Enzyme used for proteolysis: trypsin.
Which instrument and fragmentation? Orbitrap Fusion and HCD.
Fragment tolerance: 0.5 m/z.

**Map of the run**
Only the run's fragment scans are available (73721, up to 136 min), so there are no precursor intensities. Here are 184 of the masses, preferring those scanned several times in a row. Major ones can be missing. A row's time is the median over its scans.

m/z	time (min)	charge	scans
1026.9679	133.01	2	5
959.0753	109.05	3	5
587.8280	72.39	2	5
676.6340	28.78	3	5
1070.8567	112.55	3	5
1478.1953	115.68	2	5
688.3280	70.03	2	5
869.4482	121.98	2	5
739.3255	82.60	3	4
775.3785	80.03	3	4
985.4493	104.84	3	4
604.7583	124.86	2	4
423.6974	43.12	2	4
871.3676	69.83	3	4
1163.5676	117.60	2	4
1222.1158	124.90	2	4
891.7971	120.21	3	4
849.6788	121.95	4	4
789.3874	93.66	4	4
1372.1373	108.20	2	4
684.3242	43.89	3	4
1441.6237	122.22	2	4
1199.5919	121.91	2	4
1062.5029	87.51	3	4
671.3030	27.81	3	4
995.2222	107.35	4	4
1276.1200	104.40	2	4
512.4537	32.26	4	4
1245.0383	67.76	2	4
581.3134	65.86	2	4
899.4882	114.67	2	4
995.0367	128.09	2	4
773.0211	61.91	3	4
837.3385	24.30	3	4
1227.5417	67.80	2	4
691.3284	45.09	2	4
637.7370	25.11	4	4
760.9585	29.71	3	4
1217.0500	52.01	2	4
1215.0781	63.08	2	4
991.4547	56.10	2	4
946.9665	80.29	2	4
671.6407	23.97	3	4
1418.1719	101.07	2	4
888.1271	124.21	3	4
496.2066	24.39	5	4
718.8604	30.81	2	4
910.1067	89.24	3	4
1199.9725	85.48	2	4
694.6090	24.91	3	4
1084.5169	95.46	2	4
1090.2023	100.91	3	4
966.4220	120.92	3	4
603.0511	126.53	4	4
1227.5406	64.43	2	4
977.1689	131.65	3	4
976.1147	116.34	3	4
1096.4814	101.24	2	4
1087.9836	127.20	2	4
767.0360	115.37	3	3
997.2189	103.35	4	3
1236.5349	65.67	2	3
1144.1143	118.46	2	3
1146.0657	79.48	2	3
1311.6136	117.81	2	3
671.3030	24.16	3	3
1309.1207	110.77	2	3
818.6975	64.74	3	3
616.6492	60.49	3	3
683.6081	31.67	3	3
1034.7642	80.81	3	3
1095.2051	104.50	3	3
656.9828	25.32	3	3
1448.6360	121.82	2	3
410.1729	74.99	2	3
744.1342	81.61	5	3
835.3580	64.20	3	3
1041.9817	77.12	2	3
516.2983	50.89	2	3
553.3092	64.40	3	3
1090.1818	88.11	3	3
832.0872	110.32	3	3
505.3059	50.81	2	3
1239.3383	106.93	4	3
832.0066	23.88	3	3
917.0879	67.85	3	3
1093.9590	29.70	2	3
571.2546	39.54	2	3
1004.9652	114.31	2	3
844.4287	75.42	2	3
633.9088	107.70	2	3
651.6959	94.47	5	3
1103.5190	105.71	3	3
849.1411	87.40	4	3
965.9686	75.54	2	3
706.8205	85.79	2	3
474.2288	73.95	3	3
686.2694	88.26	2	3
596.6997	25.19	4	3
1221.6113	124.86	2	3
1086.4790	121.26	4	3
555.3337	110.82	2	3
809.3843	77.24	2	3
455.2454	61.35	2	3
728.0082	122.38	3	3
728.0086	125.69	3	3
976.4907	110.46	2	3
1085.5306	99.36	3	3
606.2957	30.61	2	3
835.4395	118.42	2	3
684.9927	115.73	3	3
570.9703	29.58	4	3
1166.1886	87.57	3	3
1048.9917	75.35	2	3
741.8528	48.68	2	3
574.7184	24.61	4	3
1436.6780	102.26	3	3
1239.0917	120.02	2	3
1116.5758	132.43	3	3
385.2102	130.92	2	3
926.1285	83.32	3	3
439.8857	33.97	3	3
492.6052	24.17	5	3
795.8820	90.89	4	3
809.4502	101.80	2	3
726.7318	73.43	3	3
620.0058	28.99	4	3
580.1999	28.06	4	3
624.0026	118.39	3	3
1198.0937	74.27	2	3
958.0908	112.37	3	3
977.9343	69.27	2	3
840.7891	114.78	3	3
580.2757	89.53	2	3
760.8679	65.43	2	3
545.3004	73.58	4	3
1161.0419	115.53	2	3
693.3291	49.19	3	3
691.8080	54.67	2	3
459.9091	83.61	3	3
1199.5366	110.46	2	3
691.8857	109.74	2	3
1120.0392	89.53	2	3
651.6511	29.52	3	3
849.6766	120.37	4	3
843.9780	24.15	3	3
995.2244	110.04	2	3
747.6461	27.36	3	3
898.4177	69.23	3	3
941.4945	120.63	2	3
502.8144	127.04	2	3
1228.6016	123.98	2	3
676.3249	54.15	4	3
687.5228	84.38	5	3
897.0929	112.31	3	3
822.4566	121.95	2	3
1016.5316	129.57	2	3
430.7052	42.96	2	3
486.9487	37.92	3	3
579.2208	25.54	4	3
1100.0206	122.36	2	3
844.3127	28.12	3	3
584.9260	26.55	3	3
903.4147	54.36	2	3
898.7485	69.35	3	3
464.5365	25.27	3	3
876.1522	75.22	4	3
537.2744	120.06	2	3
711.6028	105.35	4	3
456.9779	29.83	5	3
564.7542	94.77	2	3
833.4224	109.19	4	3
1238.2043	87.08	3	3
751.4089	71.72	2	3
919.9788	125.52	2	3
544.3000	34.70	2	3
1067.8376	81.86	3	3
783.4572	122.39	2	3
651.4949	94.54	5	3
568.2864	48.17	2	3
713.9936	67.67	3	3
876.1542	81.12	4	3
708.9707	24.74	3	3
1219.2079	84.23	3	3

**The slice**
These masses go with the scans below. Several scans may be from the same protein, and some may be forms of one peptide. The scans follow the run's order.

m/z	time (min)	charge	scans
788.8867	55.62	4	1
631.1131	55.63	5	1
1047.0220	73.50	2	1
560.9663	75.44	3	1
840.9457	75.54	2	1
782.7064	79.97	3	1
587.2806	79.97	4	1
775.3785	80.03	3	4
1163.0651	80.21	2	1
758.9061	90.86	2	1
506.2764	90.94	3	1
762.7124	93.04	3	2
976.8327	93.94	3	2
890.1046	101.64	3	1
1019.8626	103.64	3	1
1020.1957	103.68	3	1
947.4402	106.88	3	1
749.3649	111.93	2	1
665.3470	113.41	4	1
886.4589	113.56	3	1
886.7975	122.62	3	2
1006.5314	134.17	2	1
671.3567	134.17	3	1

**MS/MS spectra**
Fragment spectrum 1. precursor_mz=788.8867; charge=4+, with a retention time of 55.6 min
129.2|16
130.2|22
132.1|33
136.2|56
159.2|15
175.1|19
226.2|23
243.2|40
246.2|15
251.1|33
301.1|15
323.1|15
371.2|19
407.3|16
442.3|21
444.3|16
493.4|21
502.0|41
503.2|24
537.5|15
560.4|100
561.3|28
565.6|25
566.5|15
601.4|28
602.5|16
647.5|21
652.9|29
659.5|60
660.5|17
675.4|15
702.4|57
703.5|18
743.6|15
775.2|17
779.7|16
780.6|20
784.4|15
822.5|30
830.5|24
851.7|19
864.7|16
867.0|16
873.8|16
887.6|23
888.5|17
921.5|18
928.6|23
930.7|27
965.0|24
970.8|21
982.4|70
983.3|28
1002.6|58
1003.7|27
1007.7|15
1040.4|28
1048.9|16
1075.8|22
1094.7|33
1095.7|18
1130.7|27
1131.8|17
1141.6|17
Putative peptide: NQQALEMLKPHQEPTLYGAN[Deamidated]GQTSTTHR via the M+1 peak
Confidence: high
Also possible: none in contention
Interpreted peaks: y1+ 175.1 | y5+ 601.4 | y6+ 702.4 | y7+ 830.5 | y8+ 887.6 | y8++ 444.3 | y9+ 1002.6 | y9++ 502.0 | y10++ 537.5 | y11+ 1130.7 | y12++ 647.5 | y19++ 1048.9 | y26+++ 970.8 | b2+ 243.2 | b3+ 371.2 | b4+ 442.3 | b8+ 928.6 | b15++ 873.8 | b18++ 1040.4 | b19++ 1075.8 | b2-NH3+ 226.2 | b15-H2O++ 864.7 | prec-H2O++++ 784.4 | immonium Y 136.2 | y6+ isotope 703.5 | y8+ isotope 888.5 | y9+ isotope 1003.7 | y11+ isotope 1131.8

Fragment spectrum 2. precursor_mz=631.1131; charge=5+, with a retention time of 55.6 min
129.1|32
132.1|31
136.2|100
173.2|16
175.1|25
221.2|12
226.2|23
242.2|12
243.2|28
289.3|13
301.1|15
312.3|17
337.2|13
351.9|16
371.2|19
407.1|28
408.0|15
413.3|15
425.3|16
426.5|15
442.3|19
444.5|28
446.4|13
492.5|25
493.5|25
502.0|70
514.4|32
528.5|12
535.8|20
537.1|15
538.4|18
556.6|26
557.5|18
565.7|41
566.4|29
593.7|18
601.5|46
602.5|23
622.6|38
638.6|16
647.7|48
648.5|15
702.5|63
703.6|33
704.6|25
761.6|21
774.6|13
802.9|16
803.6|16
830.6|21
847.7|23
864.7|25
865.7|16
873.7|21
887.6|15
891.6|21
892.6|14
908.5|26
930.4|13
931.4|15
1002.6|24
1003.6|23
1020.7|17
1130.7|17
Putative peptide: NQQALEMLKPHQEPTLYGAN[Deamidated]GQTSTTHR
Confidence: high
Also possible: none in contention
Interpreted peaks: y1+ 175.1 | y2+ 312.3 | y3+ 413.3 | y4+ 514.4 | y5+ 601.5 | y6+ 702.5 | y6++ 351.9 | y7+ 830.6 | y8+ 887.6 | y8++ 444.5 | y9+ 1002.6 | y9++ 502.0 | y11+ 1130.7 | y12++ 647.7 | y15++ 802.9 | y17++ 931.4 | b2+ 243.2 | b3+ 371.2 | b4+ 442.3 | b13++ 774.6 | b15++ 873.7 | b16++ 930.4 | b2-NH3+ 226.2 | b4-NH3+ 425.3 | b5-NH3+ 538.4 | b15-H2O++ 864.7 | immonium Y 136.2 | y5+ isotope 602.5 | y6+ isotope 703.6

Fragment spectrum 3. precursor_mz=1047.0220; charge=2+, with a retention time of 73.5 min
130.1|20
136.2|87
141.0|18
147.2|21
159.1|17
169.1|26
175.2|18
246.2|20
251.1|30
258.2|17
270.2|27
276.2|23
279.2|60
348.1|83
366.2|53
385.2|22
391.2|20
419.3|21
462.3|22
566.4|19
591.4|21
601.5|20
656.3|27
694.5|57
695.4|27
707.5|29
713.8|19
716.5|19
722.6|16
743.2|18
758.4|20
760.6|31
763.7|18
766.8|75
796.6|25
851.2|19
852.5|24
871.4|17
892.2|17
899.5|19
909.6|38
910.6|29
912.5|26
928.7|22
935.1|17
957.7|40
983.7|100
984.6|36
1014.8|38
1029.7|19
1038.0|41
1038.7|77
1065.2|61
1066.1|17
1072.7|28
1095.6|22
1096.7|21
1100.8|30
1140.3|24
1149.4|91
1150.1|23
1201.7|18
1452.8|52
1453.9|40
Putative peptide: RPASEAALLYEETAESVEK
Confidence: very high
Also possible: none in contention
Interpreted peaks: y1+ 147.2 | y2+ 276.2 | y4+ 462.3 | y5+ 591.4 | y8+ 892.2 | b8+ 796.6 | b9+ 909.6 | b10+ 1072.7 | b11+ 1201.7 | b11++ 601.5 | b13++ 716.5 | y1-NH3+ 130.1 | y2-H2O+ 258.2 | prec-H2O++ 1038.0 | immonium Y 136.2

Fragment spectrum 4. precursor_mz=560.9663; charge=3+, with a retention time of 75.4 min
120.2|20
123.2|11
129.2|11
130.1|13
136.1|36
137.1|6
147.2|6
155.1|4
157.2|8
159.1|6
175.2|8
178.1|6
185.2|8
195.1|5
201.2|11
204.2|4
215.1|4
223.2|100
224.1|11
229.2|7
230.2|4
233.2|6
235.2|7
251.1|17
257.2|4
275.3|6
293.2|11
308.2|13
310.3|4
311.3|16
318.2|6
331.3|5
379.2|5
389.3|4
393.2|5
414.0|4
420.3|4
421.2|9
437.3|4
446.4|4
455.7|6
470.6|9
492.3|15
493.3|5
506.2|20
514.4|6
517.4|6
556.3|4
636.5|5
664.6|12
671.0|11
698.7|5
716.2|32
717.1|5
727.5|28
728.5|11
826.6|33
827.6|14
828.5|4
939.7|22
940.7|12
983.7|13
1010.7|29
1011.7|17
Putative peptide: SYCGFIAIVGRPNVGK
Confidence: high
Also possible: none in contention
Interpreted peaks: y1+ 147.2 | y2+ 204.2 | y5+ 514.4 | y7+ 727.5 | y8+ 826.6 | y8++ 414.0 | y9+ 939.7 | y9++ 470.6 | y10+ 1010.7 | y13++ 664.6 | y14++ 716.2 | b2+ 251.1 | y1-H2O+ 129.2 | y1-NH3+ 130.1 | b2-H2O+ 233.2 | b4-H2O+ 393.2 | a2+ 223.2 | y10++ or b10++ 506.2 | immonium F 120.2 | immonium Y 136.1 | y7+ isotope 728.5 | y8+ isotope 827.6 | y9+ isotope 940.7 | y10+ isotope 1011.7

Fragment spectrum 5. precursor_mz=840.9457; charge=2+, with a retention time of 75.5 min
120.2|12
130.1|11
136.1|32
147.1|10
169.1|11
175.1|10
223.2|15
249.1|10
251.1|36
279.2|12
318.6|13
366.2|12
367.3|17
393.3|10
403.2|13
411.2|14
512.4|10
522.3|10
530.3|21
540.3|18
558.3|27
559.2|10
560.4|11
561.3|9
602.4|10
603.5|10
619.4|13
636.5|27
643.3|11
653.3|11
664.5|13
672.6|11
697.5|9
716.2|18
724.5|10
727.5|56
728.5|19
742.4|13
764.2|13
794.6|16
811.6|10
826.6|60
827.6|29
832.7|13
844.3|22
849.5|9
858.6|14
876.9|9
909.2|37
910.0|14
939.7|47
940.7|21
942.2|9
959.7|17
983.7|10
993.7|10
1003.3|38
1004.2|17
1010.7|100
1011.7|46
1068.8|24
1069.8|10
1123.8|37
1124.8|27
The same neutral mass as scan 4, in a different charge state and at about the same time. Recurring here: that scan's b2+, y1+, y7+, y8+, y9+, y10+, y13++ and y14++.
Putative peptide: SYCGFIAIVGRPNVGK
Confidence: high
Also possible: none in contention
Interpreted peaks: y1+ 147.1 | y7+ 727.5 | y8+ 826.6 | y9+ 939.7 | y10+ 1010.7 | y11+ 1123.8 | y13++ 664.5 | y14++ 716.2 | b2+ 251.1 | b4+ 411.2 | b5+ 558.3 | b7+ 742.4 | b5-H2O+ 540.3 | b6-H2O+ 653.3 | b7-H2O+ 724.5 | a2+ 223.2 | a5+ 530.3 | a6+ 643.3 | y10-NH3+ or b10-H2O+ 993.7 | immonium F 120.2 | immonium Y 136.1 | b5+ isotope 559.2 | y7+ isotope 728.5 | y8+ isotope 827.6 | y9+ isotope 940.7 | y11+ isotope 1124.8

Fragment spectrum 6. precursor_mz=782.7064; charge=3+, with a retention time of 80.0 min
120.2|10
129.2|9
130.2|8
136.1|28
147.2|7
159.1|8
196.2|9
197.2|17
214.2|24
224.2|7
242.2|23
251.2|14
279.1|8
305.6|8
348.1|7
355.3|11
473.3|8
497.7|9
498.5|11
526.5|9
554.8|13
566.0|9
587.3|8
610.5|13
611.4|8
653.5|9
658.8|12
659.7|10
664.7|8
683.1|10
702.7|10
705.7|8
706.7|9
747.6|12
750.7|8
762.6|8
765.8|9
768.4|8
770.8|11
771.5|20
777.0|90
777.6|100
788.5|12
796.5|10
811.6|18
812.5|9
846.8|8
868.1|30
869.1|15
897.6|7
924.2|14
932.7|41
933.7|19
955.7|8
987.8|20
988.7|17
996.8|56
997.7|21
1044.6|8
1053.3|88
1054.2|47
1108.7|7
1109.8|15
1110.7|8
Putative peptide: QLLQELQESFGGPTGEHNSPR with a sodium ion in place of a proton (+21.982 Da); the site is not settled
Confidence: high
Also possible: none in contention
Interpreted peaks: y4+ 473.3 | y5+ 610.5 | y5++ 305.6 | y7+ 796.5 | y8+ 897.6 | y9++ 497.7 | y10++ 526.5 | y11+ 1108.7 | y11++ 554.8 | y14++ 747.6 | y15++ 811.6 | y16++ 868.1 | y17++ 932.7 | y18++ 996.8 | y18+++ 664.7 | y19++ 1053.3 | y19+++ 702.7 | y20++ 1109.8 | b2+ 242.2 | b3+ 355.3 | b2-H2O+ 224.2 | a2+ 214.2 | prec-H2O+++ 777.0 | immonium F 120.2

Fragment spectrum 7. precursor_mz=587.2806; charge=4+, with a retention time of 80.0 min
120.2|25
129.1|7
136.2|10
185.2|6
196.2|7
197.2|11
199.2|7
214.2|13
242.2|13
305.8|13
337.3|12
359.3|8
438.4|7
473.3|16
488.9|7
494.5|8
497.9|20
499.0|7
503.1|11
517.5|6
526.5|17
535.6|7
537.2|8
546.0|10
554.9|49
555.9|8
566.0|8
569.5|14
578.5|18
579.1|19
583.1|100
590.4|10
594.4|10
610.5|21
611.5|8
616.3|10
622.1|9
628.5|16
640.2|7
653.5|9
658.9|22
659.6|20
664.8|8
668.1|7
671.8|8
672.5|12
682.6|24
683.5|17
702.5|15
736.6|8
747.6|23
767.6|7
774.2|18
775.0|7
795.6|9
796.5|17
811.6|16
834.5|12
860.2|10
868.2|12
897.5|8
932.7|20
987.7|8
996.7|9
Same neutral mass as scan 6, in a different charge state and at about the same time. Shared peaks include scan 6's y10++, y11++, y14++, y15++, y16++, y17++, y18++ and y19+++.
Putative peptide: QLLQELQESFGGPTGEHNSPR and a sodium ion in place of a proton (+21.982 Da), position not fixed by the fragments
Confidence: high
Also possible: none in contention
Interpreted peaks: y3+ 359.3 | y4+ 473.3 | y5+ 610.5 | y5++ 305.8 | y7+ 796.5 | y8+ 897.5 | y9++ 497.9 | y10++ 526.5 | y11++ 554.9 | y12++ 628.5 | y13++ 671.8 | y14++ 747.6 | y15++ 811.6 | y16++ 868.2 | y17++ 932.7 | y18++ 996.7 | y19+++ 702.5 | b2+ 242.2 | y10-H2O++ 517.5 | b3-H2O+ 337.3 | b5-H2O+ 594.4 | b12-H2O++ 668.1 | b15-H2O++ 795.6 | a2+ 214.2 | prec-H2O++++ 583.1 | immonium F 120.2 | y5+ isotope 611.5

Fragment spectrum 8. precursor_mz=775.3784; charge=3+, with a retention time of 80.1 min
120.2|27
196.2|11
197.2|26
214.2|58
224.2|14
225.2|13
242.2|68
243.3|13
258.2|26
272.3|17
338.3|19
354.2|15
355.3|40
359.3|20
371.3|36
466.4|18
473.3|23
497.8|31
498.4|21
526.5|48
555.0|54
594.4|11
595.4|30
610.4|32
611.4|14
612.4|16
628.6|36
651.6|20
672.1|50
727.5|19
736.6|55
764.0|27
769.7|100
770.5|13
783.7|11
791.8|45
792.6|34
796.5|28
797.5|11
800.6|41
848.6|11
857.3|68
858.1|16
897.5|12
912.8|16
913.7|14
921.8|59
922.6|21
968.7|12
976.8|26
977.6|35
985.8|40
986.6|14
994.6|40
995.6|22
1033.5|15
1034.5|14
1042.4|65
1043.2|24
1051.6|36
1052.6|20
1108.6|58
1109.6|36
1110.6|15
Against scan 7, this peptide measures about 21.98 Da lighter. Shared peaks include scan 7's y4+, y5+, y7+, y8+, y10++, y11++, y12++ and y13++. Shifted by that mass, divided by the ion's charge: that scan's y14++ to 736.6, y15++ to 800.6, y16++ to 857.3, y17++ to 921.8, y18++ to 985.8.
Putative peptide: QLLQELQESFGGPTGEHNSPR
Confidence: very high
Also possible: none in contention
Interpreted peaks: y2+ 272.3 | y3+ 359.3 | y4+ 473.3 | y5+ 610.4 | y7+ 796.5 | y8+ 897.5 | y9+ 994.6 | y10+ 1051.6 | y10++ 526.5 | y11+ 1108.6 | y11++ 555.0 | y12++ 628.6 | y13++ 672.1 | y14++ 736.6 | y15++ 800.6 | y16++ 857.3 | y17++ 921.8 | y18++ 985.8 | y19++ 1042.4 | b2+ 242.2 | b3+ 355.3 | b5+ 612.4 | b2-H2O+ 224.2 | b3-NH3+ 338.3 | b4-NH3+ 466.4 | b5-H2O+ 594.4 | b5-NH3+ 595.4 | a2+ 214.2 | prec-H2O+++ 769.7 | immonium F 120.2 | y5+ isotope 611.4 | y7+ isotope 797.5 | y9+ isotope 995.6 | y11+ isotope 1109.6

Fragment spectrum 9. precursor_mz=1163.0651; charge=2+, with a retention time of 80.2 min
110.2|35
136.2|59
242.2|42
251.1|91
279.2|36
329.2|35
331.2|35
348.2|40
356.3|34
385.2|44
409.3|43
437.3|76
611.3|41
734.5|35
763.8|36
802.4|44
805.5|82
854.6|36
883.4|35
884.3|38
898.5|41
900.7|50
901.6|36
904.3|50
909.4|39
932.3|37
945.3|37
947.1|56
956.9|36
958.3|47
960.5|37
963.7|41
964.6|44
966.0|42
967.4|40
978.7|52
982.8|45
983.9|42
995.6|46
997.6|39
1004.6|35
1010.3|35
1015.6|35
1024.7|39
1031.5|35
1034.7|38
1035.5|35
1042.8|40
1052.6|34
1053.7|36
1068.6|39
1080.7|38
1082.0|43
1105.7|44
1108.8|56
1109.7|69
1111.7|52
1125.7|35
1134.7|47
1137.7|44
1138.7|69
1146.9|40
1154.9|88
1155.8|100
Putative peptide: QLLQELQESFGGPTGEHN[Deamidated]SPR
Confidence: low
Also possible: none in contention
Interpreted peaks: y5+ 611.3 | y8+ 898.5 | y9+ 995.6 | y10+ 1052.6 | y11+ 1109.7 | y19++ 1042.8 | b2+ 242.2 | b8+ 982.8 | b8-H2O+ 964.6 | immonium H 110.2

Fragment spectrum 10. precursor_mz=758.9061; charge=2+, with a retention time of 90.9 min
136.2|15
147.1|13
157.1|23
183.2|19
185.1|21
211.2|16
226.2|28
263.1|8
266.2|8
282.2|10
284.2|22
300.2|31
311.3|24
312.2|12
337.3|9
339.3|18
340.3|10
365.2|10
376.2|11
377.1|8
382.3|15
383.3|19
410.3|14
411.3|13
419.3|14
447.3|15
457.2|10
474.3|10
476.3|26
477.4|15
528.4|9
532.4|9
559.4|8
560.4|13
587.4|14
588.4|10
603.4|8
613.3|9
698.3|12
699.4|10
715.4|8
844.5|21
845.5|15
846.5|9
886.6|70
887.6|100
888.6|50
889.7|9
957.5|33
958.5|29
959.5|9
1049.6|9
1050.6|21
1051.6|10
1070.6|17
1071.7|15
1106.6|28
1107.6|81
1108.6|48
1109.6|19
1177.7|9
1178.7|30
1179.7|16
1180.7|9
Putative peptide: ALDFLLEQGFVHK
Confidence: high
Also possible: none in contention
Interpreted peaks: y1+ 147.1 | y2+ 284.2 | y3+ 383.3 | y5+ 587.4 | y6+ 715.4 | y7+ 844.5 | y8+ 957.5 | y9+ 1070.6 | b2+ 185.1 | b3+ 300.2 | b4+ 447.3 | b5+ 560.4 | y2-H2O+ 266.2 | y3-H2O+ 365.2 | b3-H2O+ 282.2 | a2+ 157.1 | a4+ 419.3 | a5+ 532.4 | a10+ 1106.6

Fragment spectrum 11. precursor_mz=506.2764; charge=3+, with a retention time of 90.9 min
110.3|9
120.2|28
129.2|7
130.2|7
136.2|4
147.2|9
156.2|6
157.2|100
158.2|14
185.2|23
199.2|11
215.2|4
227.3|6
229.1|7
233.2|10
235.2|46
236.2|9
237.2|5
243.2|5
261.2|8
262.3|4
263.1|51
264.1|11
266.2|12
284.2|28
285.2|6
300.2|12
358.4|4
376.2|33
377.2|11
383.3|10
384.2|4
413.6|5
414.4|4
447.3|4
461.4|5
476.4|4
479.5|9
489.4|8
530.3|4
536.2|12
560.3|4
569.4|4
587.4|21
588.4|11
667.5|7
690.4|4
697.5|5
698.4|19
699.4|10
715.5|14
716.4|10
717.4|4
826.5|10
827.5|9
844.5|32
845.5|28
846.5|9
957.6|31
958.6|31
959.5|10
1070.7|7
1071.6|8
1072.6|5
The same neutral mass as scan 10, at another charge and at about the same time. The peaks in common include that scan's y1+, y2+, y3+, y5+, y6+, y7+, y8+ and y9+.
Putative peptide: ALDFLLEQGFVHK
Confidence: very high
Also possible: none in contention
Interpreted peaks: y1+ 147.2 | y2+ 284.2 | y3+ 383.3 | y4+ 530.3 | y5+ 587.4 | y6+ 715.5 | y6++ 358.4 | y7+ 844.5 | y8+ 957.6 | y8++ 479.5 | y9+ 1070.7 | y9++ 536.2 | b2+ 185.2 | b3+ 300.2 | b4+ 447.3 | b5+ 560.3 | y1-H2O+ 129.2 | y1-NH3+ 130.2 | y5-H2O+ 569.4 | y6-NH3+ 698.4 | y7-H2O+ 826.5 | a2+ 157.2 | immonium F 120.2 | y5+ isotope 588.4 | y6-NH3+ isotope 699.4

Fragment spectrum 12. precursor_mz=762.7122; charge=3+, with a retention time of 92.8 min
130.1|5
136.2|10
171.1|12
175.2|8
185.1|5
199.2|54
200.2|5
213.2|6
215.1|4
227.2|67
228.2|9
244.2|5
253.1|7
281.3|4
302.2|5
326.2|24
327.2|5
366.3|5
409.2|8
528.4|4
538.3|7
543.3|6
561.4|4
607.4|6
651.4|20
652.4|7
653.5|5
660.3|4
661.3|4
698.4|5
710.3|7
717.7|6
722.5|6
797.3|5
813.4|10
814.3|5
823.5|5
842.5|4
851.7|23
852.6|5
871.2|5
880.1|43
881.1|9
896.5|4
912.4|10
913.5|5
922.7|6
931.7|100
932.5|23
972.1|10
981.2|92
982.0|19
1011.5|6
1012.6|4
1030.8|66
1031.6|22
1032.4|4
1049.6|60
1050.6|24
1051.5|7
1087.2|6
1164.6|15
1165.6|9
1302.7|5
Putative peptide: LLVVCGPCSIHDPETALEYAR
Confidence: high
Also possible: none in contention
Interpreted peaks: y1+ 175.2 | y3+ 409.2 | y4+ 538.3 | y5+ 651.4 | y6+ 722.5 | y7+ 823.5 | y9+ 1049.6 | y10+ 1164.6 | y15++ 851.7 | y16++ 880.1 | y17++ 931.7 | y18++ 981.2 | y19++ 1030.8 | y20++ 1087.2 | b2+ 227.2 | b3+ 326.2 | b5+ 528.4 | y15-H2O++ 842.5 | y18-H2O++ 972.1 | a2+ 199.2 | immonium Y 136.2 | y5+ isotope 652.4 | y9+ isotope 1050.6 | y10+ isotope 1165.6

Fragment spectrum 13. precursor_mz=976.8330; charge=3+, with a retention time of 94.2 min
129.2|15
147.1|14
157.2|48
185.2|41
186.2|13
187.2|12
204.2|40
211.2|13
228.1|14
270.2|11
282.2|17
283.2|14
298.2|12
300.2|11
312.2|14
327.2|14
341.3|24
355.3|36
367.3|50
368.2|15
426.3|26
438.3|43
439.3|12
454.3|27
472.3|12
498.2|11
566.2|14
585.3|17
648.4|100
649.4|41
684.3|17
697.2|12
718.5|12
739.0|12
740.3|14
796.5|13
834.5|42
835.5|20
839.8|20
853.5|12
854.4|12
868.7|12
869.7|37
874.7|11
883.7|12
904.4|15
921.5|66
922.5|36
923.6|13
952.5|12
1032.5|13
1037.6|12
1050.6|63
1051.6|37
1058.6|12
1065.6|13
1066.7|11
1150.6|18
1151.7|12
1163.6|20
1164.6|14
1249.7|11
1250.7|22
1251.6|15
Putative peptide: AIIGVMVESHLVEGNQSLESGEPLAYGK via the M+1 peak
Confidence: moderate
Also possible: AIIGVMVESHLVEGN[Deamidated]QSLESGEPLAYGK (very low); AIIGVMVESHLVEGNQ[Deamidated]SLESGEPLAYGK (very low)
Interpreted peaks under the best match: y1+ 147.1 | y2+ 204.2 | y3+ 367.3 | y4+ 438.3 | y6+ 648.4 | y8+ 834.5 | y9+ 921.5 | y10+ 1050.6 | y11+ 1163.6 | y12+ 1250.7 | b2+ 185.2 | b3+ 298.2 | b4+ 355.3 | b5+ 454.3 | b6+ 585.3 | b7+ 684.3 | b10+ 1037.6 | b11+ 1150.6 | b12+ 1249.7 | b14++ 718.5 | y1-H2O+ 129.2 | y10-H2O+ 1032.5 | a2+ 157.2 | a3+ 270.2 | a4+ 327.2 | a5+ 426.3 | b16++ or y16++ 839.8 | y3+ isotope 368.2 | y4+ isotope 439.3 | y6+ isotope 649.4 | y8+ isotope 835.5 | y9+ isotope 922.5 | y10+ isotope 1051.6 | b11+ isotope 1151.7 | y11+ isotope 1164.6 | y12+ isotope 1251.6

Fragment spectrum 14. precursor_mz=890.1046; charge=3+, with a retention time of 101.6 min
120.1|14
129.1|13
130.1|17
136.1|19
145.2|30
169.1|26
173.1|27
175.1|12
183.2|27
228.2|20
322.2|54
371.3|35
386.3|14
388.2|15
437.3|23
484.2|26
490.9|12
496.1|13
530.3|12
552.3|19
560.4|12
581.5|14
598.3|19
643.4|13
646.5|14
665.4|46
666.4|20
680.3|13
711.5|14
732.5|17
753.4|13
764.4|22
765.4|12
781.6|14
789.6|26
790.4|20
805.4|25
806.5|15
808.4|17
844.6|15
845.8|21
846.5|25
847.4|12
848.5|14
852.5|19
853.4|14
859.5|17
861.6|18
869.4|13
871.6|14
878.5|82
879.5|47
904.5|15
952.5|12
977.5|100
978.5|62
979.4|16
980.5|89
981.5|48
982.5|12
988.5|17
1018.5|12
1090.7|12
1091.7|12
Putative peptide: TAEGGAEHVQPITGDNIVNVLDDFR via the M+1 peak
Confidence: high
Also possible: none in contention
Interpreted peaks: y1+ 175.1 | y2+ 322.2 | y3+ 437.3 | y4+ 552.3 | y5+ 665.4 | y6+ 764.4 | y7+ 878.5 | y8+ 977.5 | y9+ 1090.7 | y15++ 844.6 | b2+ 173.1 | b8+ 753.4 | b9+ 852.5 | b10+ 980.5 | b10++ 490.9 | b13++ 646.5 | b15++ 732.5 | b7-H2O+ 598.3 | a2+ 145.2 | a5+ 388.2 | b16++ or y22+++ 789.6 | b19++ or a10+ 952.5 | immonium F 120.1 | y5+ isotope 666.4 | y6+ isotope 765.4 | b9+ isotope 853.4 | y7+ isotope 879.5 | y8+ isotope 978.5 | b10+ isotope 981.5

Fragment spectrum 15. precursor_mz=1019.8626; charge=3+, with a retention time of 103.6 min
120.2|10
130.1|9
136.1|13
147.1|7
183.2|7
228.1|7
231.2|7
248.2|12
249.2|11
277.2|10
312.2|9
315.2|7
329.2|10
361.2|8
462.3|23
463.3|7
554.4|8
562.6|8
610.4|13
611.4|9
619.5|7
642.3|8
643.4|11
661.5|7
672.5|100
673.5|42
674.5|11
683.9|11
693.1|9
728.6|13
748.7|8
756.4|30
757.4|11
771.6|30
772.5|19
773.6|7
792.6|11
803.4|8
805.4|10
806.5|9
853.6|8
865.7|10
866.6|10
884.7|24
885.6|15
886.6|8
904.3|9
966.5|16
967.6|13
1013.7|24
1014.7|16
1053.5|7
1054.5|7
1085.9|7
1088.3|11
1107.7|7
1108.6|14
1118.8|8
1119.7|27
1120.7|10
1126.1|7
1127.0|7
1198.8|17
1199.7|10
Putative peptide: YIEVHNPLSTTEAQFEGQEIVPITLTK
Confidence: very high
Also possible: none in contention
Interpreted peaks: y1+ 147.1 | y2+ 248.2 | y3+ 361.2 | y4+ 462.3 | y6+ 672.5 | y7+ 771.6 | y8+ 884.7 | y9+ 1013.7 | y11+ 1198.8 | b2+ 277.2 | b5+ 642.3 | b6+ 756.4 | b7+ 853.6 | b8+ 966.5 | b9+ 1053.5 | b12++ 693.1 | b13++ 728.6 | b14++ 792.6 | y1-NH3+ 130.1 | y2-NH3+ 231.2 | immonium F 120.2 | immonium Y 136.1 | y4+ isotope 463.3 | y6+ isotope 673.5 | b6+ isotope 757.4 | y7+ isotope 772.5 | y8+ isotope 885.6 | y9+ isotope 1014.7 | y11+ isotope 1199.7

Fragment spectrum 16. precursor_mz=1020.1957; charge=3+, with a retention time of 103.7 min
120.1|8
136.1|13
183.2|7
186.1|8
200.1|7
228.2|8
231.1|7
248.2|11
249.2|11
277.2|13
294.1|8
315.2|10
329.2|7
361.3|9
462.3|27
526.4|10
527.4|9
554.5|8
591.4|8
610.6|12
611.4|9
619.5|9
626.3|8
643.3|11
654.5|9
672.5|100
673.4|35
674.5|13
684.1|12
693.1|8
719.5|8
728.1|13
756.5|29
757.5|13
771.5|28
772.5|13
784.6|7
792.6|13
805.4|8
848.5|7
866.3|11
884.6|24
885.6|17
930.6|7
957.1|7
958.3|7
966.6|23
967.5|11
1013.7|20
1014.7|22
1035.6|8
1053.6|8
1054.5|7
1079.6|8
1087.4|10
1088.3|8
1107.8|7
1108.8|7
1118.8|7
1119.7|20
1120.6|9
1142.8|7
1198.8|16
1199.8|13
Putative peptide: YIEVHNPLSTTEAQFEGQEIVPITLTK via the M+1 peak
Confidence: moderate
Also possible: YIEVHNPLSTTEAQFEGQ[Deamidated]EIVPITLTK (very low)
Interpreted peaks under the best match: y2+ 248.2 | y3+ 361.3 | y4+ 462.3 | y6+ 672.5 | y7+ 771.5 | y8+ 884.6 | y9+ 1013.7 | y11+ 1198.8 | b2+ 277.2 | b6+ 756.5 | b8+ 966.6 | b9+ 1053.6 | b12++ 693.1 | b14++ 792.6 | b15++ 866.3 | b16++ 930.6 | y2-NH3+ 231.1 | y6-H2O+ 654.5 | y21-H2O++ 1142.8 | b9-H2O+ 1035.6 | b13-H2O++ 719.5 | immonium F 120.1 | immonium Y 136.1 | y6+ isotope 673.4 | b6+ isotope 757.5 | y7+ isotope 772.5 | y8+ isotope 885.6 | b8+ isotope 967.5 | y11+ isotope 1199.8

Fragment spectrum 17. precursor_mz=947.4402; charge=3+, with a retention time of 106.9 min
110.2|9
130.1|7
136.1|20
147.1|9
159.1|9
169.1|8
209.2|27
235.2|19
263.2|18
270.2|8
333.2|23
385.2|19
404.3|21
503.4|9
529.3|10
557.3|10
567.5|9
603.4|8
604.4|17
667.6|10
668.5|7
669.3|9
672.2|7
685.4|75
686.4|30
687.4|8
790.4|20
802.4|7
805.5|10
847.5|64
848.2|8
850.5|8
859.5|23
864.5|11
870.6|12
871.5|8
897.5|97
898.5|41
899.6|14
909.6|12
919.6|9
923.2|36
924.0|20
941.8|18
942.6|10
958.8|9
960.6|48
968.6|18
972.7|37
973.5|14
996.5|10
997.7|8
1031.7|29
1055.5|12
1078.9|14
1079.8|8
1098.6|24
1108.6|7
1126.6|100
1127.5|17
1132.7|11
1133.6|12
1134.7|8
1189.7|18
Putative peptide: HAGQYDVVTCMEMLEHVPDPQSVVR
Confidence: high
Also possible: none in contention
Interpreted peaks: y6+ 685.4 | y8+ 897.5 | y9+ 996.5 | y10+ 1133.6 | y10++ 567.5 | y22+++ 859.5 | b2+ 209.2 | b5+ 557.3 | b6+ 672.2 | b8+ 870.6 | b11++ 603.4 | b16++ 923.2 | b17++ 972.7 | b19++ 1078.9 | b20++ 1126.6 | prec-H2O+++ 941.8 | immonium H 110.2 | immonium Y 136.1 | y6+ isotope 686.4 | b8+ isotope 871.5 | y8+ isotope 898.5 | y10+ isotope 1134.7

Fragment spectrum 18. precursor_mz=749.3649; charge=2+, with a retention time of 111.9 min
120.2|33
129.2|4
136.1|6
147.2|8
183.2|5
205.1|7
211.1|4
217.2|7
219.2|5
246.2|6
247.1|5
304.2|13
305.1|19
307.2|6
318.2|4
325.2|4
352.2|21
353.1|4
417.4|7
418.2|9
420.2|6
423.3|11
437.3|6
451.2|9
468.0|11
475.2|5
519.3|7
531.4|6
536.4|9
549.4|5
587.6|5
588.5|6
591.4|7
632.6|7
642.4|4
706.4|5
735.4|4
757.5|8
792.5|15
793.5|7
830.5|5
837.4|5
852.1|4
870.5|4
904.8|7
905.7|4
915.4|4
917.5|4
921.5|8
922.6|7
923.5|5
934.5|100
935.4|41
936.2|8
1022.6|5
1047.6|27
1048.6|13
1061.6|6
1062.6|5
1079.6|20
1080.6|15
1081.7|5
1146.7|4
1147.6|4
Putative peptide: FGFVLPMDECLAR
Confidence: high
Also possible: none in contention
Interpreted peaks: y2+ 246.2 | y5+ 591.4 | y6+ 706.4 | y7+ 837.4 | y8+ 934.5 | y8++ 468.0 | y9+ 1047.6 | y10+ 1146.7 | b2+ 205.1 | b3+ 352.2 | b4+ 451.2 | b7+ 792.5 | y8-NH3+ 917.5 | a4+ 423.3 | a5+ 536.4 | b3+ isotope 353.1 | b7+ isotope 793.5 | y8+ isotope 935.4 | y9+ isotope 1048.6

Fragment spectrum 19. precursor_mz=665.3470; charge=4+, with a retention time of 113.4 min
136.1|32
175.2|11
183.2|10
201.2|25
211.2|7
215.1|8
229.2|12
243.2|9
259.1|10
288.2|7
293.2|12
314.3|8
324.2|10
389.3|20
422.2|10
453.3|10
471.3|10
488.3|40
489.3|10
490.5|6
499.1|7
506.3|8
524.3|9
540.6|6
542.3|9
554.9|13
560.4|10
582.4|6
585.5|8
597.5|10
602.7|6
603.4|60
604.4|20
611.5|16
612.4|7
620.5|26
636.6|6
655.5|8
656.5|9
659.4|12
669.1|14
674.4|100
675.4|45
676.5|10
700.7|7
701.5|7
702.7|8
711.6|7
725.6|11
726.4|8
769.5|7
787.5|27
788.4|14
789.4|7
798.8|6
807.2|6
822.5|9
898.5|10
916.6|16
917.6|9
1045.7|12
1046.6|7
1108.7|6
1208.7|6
Putative peptide: EVLEALANERN[Deamidated]PLYEEIADVTIR
Confidence: very low
Also possible: EVLEALANERNPLYEEIADVTIR via the M+1 peak (very low); EVLEALAN[Deamidated]ERNPLYEEIADVTIR (very low); EVLEALANER[Deamidated]NPLYEEIADVTIR (very low)
Interpreted peaks under the best match: y1+ 175.2 | y2+ 288.2 | y3+ 389.3 | y4+ 488.3 | y5+ 603.4 | y6+ 674.4 | y7+ 787.5 | y8+ 916.6 | y9+ 1045.7 | y10+ 1208.7 | b2+ 229.2 | b4+ 471.3 | b5+ 542.3 | b6+ 655.5 | y5-H2O+ 585.5 | y6-H2O+ 656.5 | y7-H2O+ 769.5 | y8-H2O+ 898.5 | b2-H2O+ 211.2 | b3-H2O+ 324.2 | b4-H2O+ 453.3 | b5-H2O+ 524.3 | b8-H2O+ 822.5 | b10-NH3+ 1108.7 | a2+ 201.2 | a3+ 314.3 | y17+++ or b12++ 669.1 | immonium Y 136.1 | y4+ isotope 489.3 | y5+ isotope 604.4 | y6+ isotope 675.4 | y7+ isotope 788.4 | y8+ isotope 917.6 | y9+ isotope 1046.6

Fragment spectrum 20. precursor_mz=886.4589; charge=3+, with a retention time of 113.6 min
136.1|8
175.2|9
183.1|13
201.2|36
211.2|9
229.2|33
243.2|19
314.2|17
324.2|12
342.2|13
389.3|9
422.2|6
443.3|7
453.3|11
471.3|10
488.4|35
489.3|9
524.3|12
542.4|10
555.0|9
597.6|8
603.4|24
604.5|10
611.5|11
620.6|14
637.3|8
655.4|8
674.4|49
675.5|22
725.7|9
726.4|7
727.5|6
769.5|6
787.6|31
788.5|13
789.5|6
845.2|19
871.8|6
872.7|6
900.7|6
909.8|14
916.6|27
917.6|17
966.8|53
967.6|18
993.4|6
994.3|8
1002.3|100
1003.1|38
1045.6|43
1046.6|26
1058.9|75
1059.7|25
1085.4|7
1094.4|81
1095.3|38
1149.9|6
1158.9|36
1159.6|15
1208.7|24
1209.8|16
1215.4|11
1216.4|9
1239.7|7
Putative peptide: EVLEALANERNPLYEEIADVTIR
Confidence: high
Also possible: none in contention
Interpreted peaks: y1+ 175.2 | y3+ 389.3 | y4+ 488.4 | y5+ 603.4 | y6+ 674.4 | y7+ 787.6 | y8+ 916.6 | y9+ 1045.6 | y10+ 1208.7 | y14++ 845.2 | y15++ 909.8 | y16++ 966.8 | y17++ 1002.3 | y18++ 1058.9 | y19++ 1094.4 | y20++ 1158.9 | y21++ 1215.4 | b2+ 229.2 | b3+ 342.2 | b4+ 471.3 | b5+ 542.4 | b6+ 655.4 | b11+ 1239.7 | b11++ 620.6 | b13++ 725.7 | b15++ 871.8 | y7-H2O+ 769.5 | y15-H2O++ 900.7 | b2-H2O+ 211.2 | b3-H2O+ 324.2 | b4-H2O+ 453.3 | b5-H2O+ 524.3 | b11-H2O++ 611.5 | a2+ 201.2 | a3+ 314.2 | a4+ 443.3 | immonium Y 136.1 | y4+ isotope 489.3 | y5+ isotope 604.5 | y6+ isotope 675.5 | y7+ isotope 788.5 | y8+ isotope 917.6 | y9+ isotope 1046.6 | y10+ isotope 1209.8

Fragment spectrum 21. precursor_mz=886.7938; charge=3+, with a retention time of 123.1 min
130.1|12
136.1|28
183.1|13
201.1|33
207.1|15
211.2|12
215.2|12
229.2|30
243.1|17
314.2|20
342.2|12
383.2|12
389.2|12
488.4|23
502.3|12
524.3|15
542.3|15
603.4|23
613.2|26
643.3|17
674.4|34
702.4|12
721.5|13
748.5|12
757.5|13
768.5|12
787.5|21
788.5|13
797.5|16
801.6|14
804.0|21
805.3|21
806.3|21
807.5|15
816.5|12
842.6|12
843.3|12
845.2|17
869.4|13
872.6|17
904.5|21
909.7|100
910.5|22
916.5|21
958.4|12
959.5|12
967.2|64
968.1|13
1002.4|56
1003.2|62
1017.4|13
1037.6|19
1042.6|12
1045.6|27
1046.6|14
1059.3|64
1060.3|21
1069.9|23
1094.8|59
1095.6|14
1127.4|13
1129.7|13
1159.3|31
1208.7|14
Compared with scan 20, this peptide measures about 1.00 Da heavier. Recurring here: scan 20's y10+, y14++, y15++, y16++, y17++, y18++, y19++ and y20++.
Putative peptide: EVLEALAN[Deamidated]ERNPLYEEIADVTIR
Confidence: moderate
Also possible: EVLEALANERN[Deamidated]PLYEEIADVTIR (very low)
The peaks do not settle the modification site.
Interpreted peaks under the best match: y3+ 389.2 | y4+ 488.4 | y5+ 603.4 | y6+ 674.4 | y7+ 787.5 | y8+ 916.5 | y9+ 1045.6 | y10+ 1208.7 | y14++ 845.2 | y15++ 909.7 | y16++ 967.2 | y17++ 1002.4 | y18++ 1059.3 | y19++ 1094.8 | y20++ 1159.3 | b2+ 229.2 | b3+ 342.2 | b5+ 542.3 | b2-H2O+ 211.2 | a2+ 201.1 | a3+ 314.2 | immonium Y 136.1 | y7+ isotope 788.5 | y9+ isotope 1046.6

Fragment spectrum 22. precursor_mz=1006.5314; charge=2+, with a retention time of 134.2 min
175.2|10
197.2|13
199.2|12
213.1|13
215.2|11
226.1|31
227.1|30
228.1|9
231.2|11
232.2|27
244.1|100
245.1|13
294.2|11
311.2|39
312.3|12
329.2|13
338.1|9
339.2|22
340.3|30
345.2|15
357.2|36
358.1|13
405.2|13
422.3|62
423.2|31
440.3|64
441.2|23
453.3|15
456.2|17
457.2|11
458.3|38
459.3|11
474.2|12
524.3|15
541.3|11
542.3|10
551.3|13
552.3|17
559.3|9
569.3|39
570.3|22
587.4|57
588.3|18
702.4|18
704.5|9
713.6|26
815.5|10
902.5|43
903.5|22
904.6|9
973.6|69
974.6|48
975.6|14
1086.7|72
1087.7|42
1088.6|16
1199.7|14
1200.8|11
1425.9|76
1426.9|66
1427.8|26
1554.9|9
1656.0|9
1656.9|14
Putative peptide: ENITEPEILASLDELIGR
Confidence: high
Also possible: none in contention
Interpreted peaks: y1+ 175.2 | y2+ 232.2 | y3+ 345.2 | y5+ 587.4 | y6+ 702.4 | y7+ 815.5 | y8+ 902.5 | y9+ 973.6 | y10+ 1086.7 | y11+ 1199.7 | y13+ 1425.9 | y13++ 713.6 | y14+ 1554.9 | y15+ 1656.0 | b2+ 244.1 | b3+ 357.2 | y2-NH3+ 215.2 | b2-H2O+ 226.1 | b3-H2O+ 339.2 | b3-NH3+ 340.3 | b5-H2O+ 569.3 | a3+ 329.2 | a5+ 559.3 | b4-H2O+ or y4-H2O+ 440.3 | b4+ or y4+ 458.3 | b3+ isotope 358.1 | y5+ isotope 588.3 | y8+ isotope 903.5 | y9+ isotope 974.6 | y10+ isotope 1087.7 | y11+ isotope 1200.8 | y13+ isotope 1426.9

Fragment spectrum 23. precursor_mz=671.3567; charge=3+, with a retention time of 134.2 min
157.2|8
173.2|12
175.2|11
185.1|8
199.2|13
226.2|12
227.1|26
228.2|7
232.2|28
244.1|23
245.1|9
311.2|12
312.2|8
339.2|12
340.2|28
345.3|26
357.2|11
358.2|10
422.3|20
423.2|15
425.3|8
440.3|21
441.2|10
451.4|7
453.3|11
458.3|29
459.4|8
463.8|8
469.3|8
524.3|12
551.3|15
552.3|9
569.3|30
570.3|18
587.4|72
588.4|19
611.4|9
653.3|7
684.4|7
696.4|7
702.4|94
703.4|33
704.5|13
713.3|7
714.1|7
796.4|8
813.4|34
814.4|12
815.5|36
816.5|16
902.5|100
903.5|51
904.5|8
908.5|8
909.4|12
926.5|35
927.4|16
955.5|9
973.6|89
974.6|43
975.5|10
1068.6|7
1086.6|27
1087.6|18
Same neutral mass as scan 22, in a different charge state and at about the same time. Shared peaks include that scan's y2+, y3+, y5+, y6+, y7+, y8+, y9+ and y10+.
Putative peptide: ENITEPEILASLDELIGR
Confidence: very high
Also possible: none in contention
Interpreted peaks: y1+ 175.2 | y2+ 232.2 | y3+ 345.3 | y3++ 173.2 | y5+ 587.4 | y6+ 702.4 | y7+ 815.5 | y8+ 902.5 | y9+ 973.6 | y10+ 1086.6 | b2+ 244.1 | b3+ 357.2 | b7+ 813.4 | b8+ 926.5 | y1-H2O+ 157.2 | y9-H2O+ 955.5 | y10-H2O+ 1068.6 | b2-H2O+ 226.2 | b2-NH3+ 227.1 | b3-H2O+ 339.2 | b3-NH3+ 340.2 | b8-H2O+ 908.5 | b8-NH3+ 909.4 | b4-H2O+ or y4-H2O+ 440.3 | b4+ or y4+ 458.3 | b5-H2O+ or y5-H2O+ 569.3 | y5+ isotope 588.4 | y6+ isotope 703.4 | b7+ isotope 814.4 | y7+ isotope 816.5 | y8+ isotope 903.5 | b8+ isotope 927.4 | y9+ isotope 974.6 | y10+ isotope 1087.6

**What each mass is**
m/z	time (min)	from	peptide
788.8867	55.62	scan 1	NQQALEMLKPHQEPTLYGAN[Deamidated]GQTSTTHR via the M+1 peak
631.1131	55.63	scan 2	NQQALEMLKPHQEPTLYGAN[Deamidated]GQTSTTHR
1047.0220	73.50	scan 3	RPASEAALLYEETAESVEK
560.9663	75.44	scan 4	SYCGFIAIVGRPNVGK
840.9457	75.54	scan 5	SYCGFIAIVGRPNVGK
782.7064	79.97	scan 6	QLLQELQESFGGPTGEHNSPR with a sodium ion in place of a proton (+21.982 Da) (unlocalised)
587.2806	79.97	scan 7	QLLQELQESFGGPTGEHNSPR with a sodium ion in place of a proton (+21.982 Da); the site is not settled
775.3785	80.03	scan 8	QLLQELQESFGGPTGEHNSPR
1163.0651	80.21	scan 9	QLLQELQESFGGPTGEHN[Deamidated]SPR (only a guess)
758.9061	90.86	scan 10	ALDFLLEQGFVHK
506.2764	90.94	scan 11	ALDFLLEQGFVHK
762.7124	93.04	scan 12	LLVVCGPCSIHDPETALEYAR
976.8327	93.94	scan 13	AIIGVMVESHLVEGNQSLESGEPLAYGK via the M+1 peak (modification uncertain)
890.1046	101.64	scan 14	TAEGGAEHVQPITGDNIVNVLDDFR via the M+1 peak
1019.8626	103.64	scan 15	YIEVHNPLSTTEAQFEGQEIVPITLTK
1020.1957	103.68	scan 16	YIEVHNPLSTTEAQFEGQEIVPITLTK via the M+1 peak (modification uncertain)
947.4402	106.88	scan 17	HAGQYDVVTCMEMLEHVPDPQSVVR
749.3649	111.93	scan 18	FGFVLPMDECLAR
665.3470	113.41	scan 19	EVLEALANERN[Deamidated]PLYEEIADVTIR (modification uncertain)
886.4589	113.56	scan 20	EVLEALANERNPLYEEIADVTIR
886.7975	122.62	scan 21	EVLEALAN[Deamidated]ERNPLYEEIADVTIR (site uncertain)
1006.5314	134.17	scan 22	ENITEPEILASLDELIGR
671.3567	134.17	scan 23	ENITEPEILASLDELIGR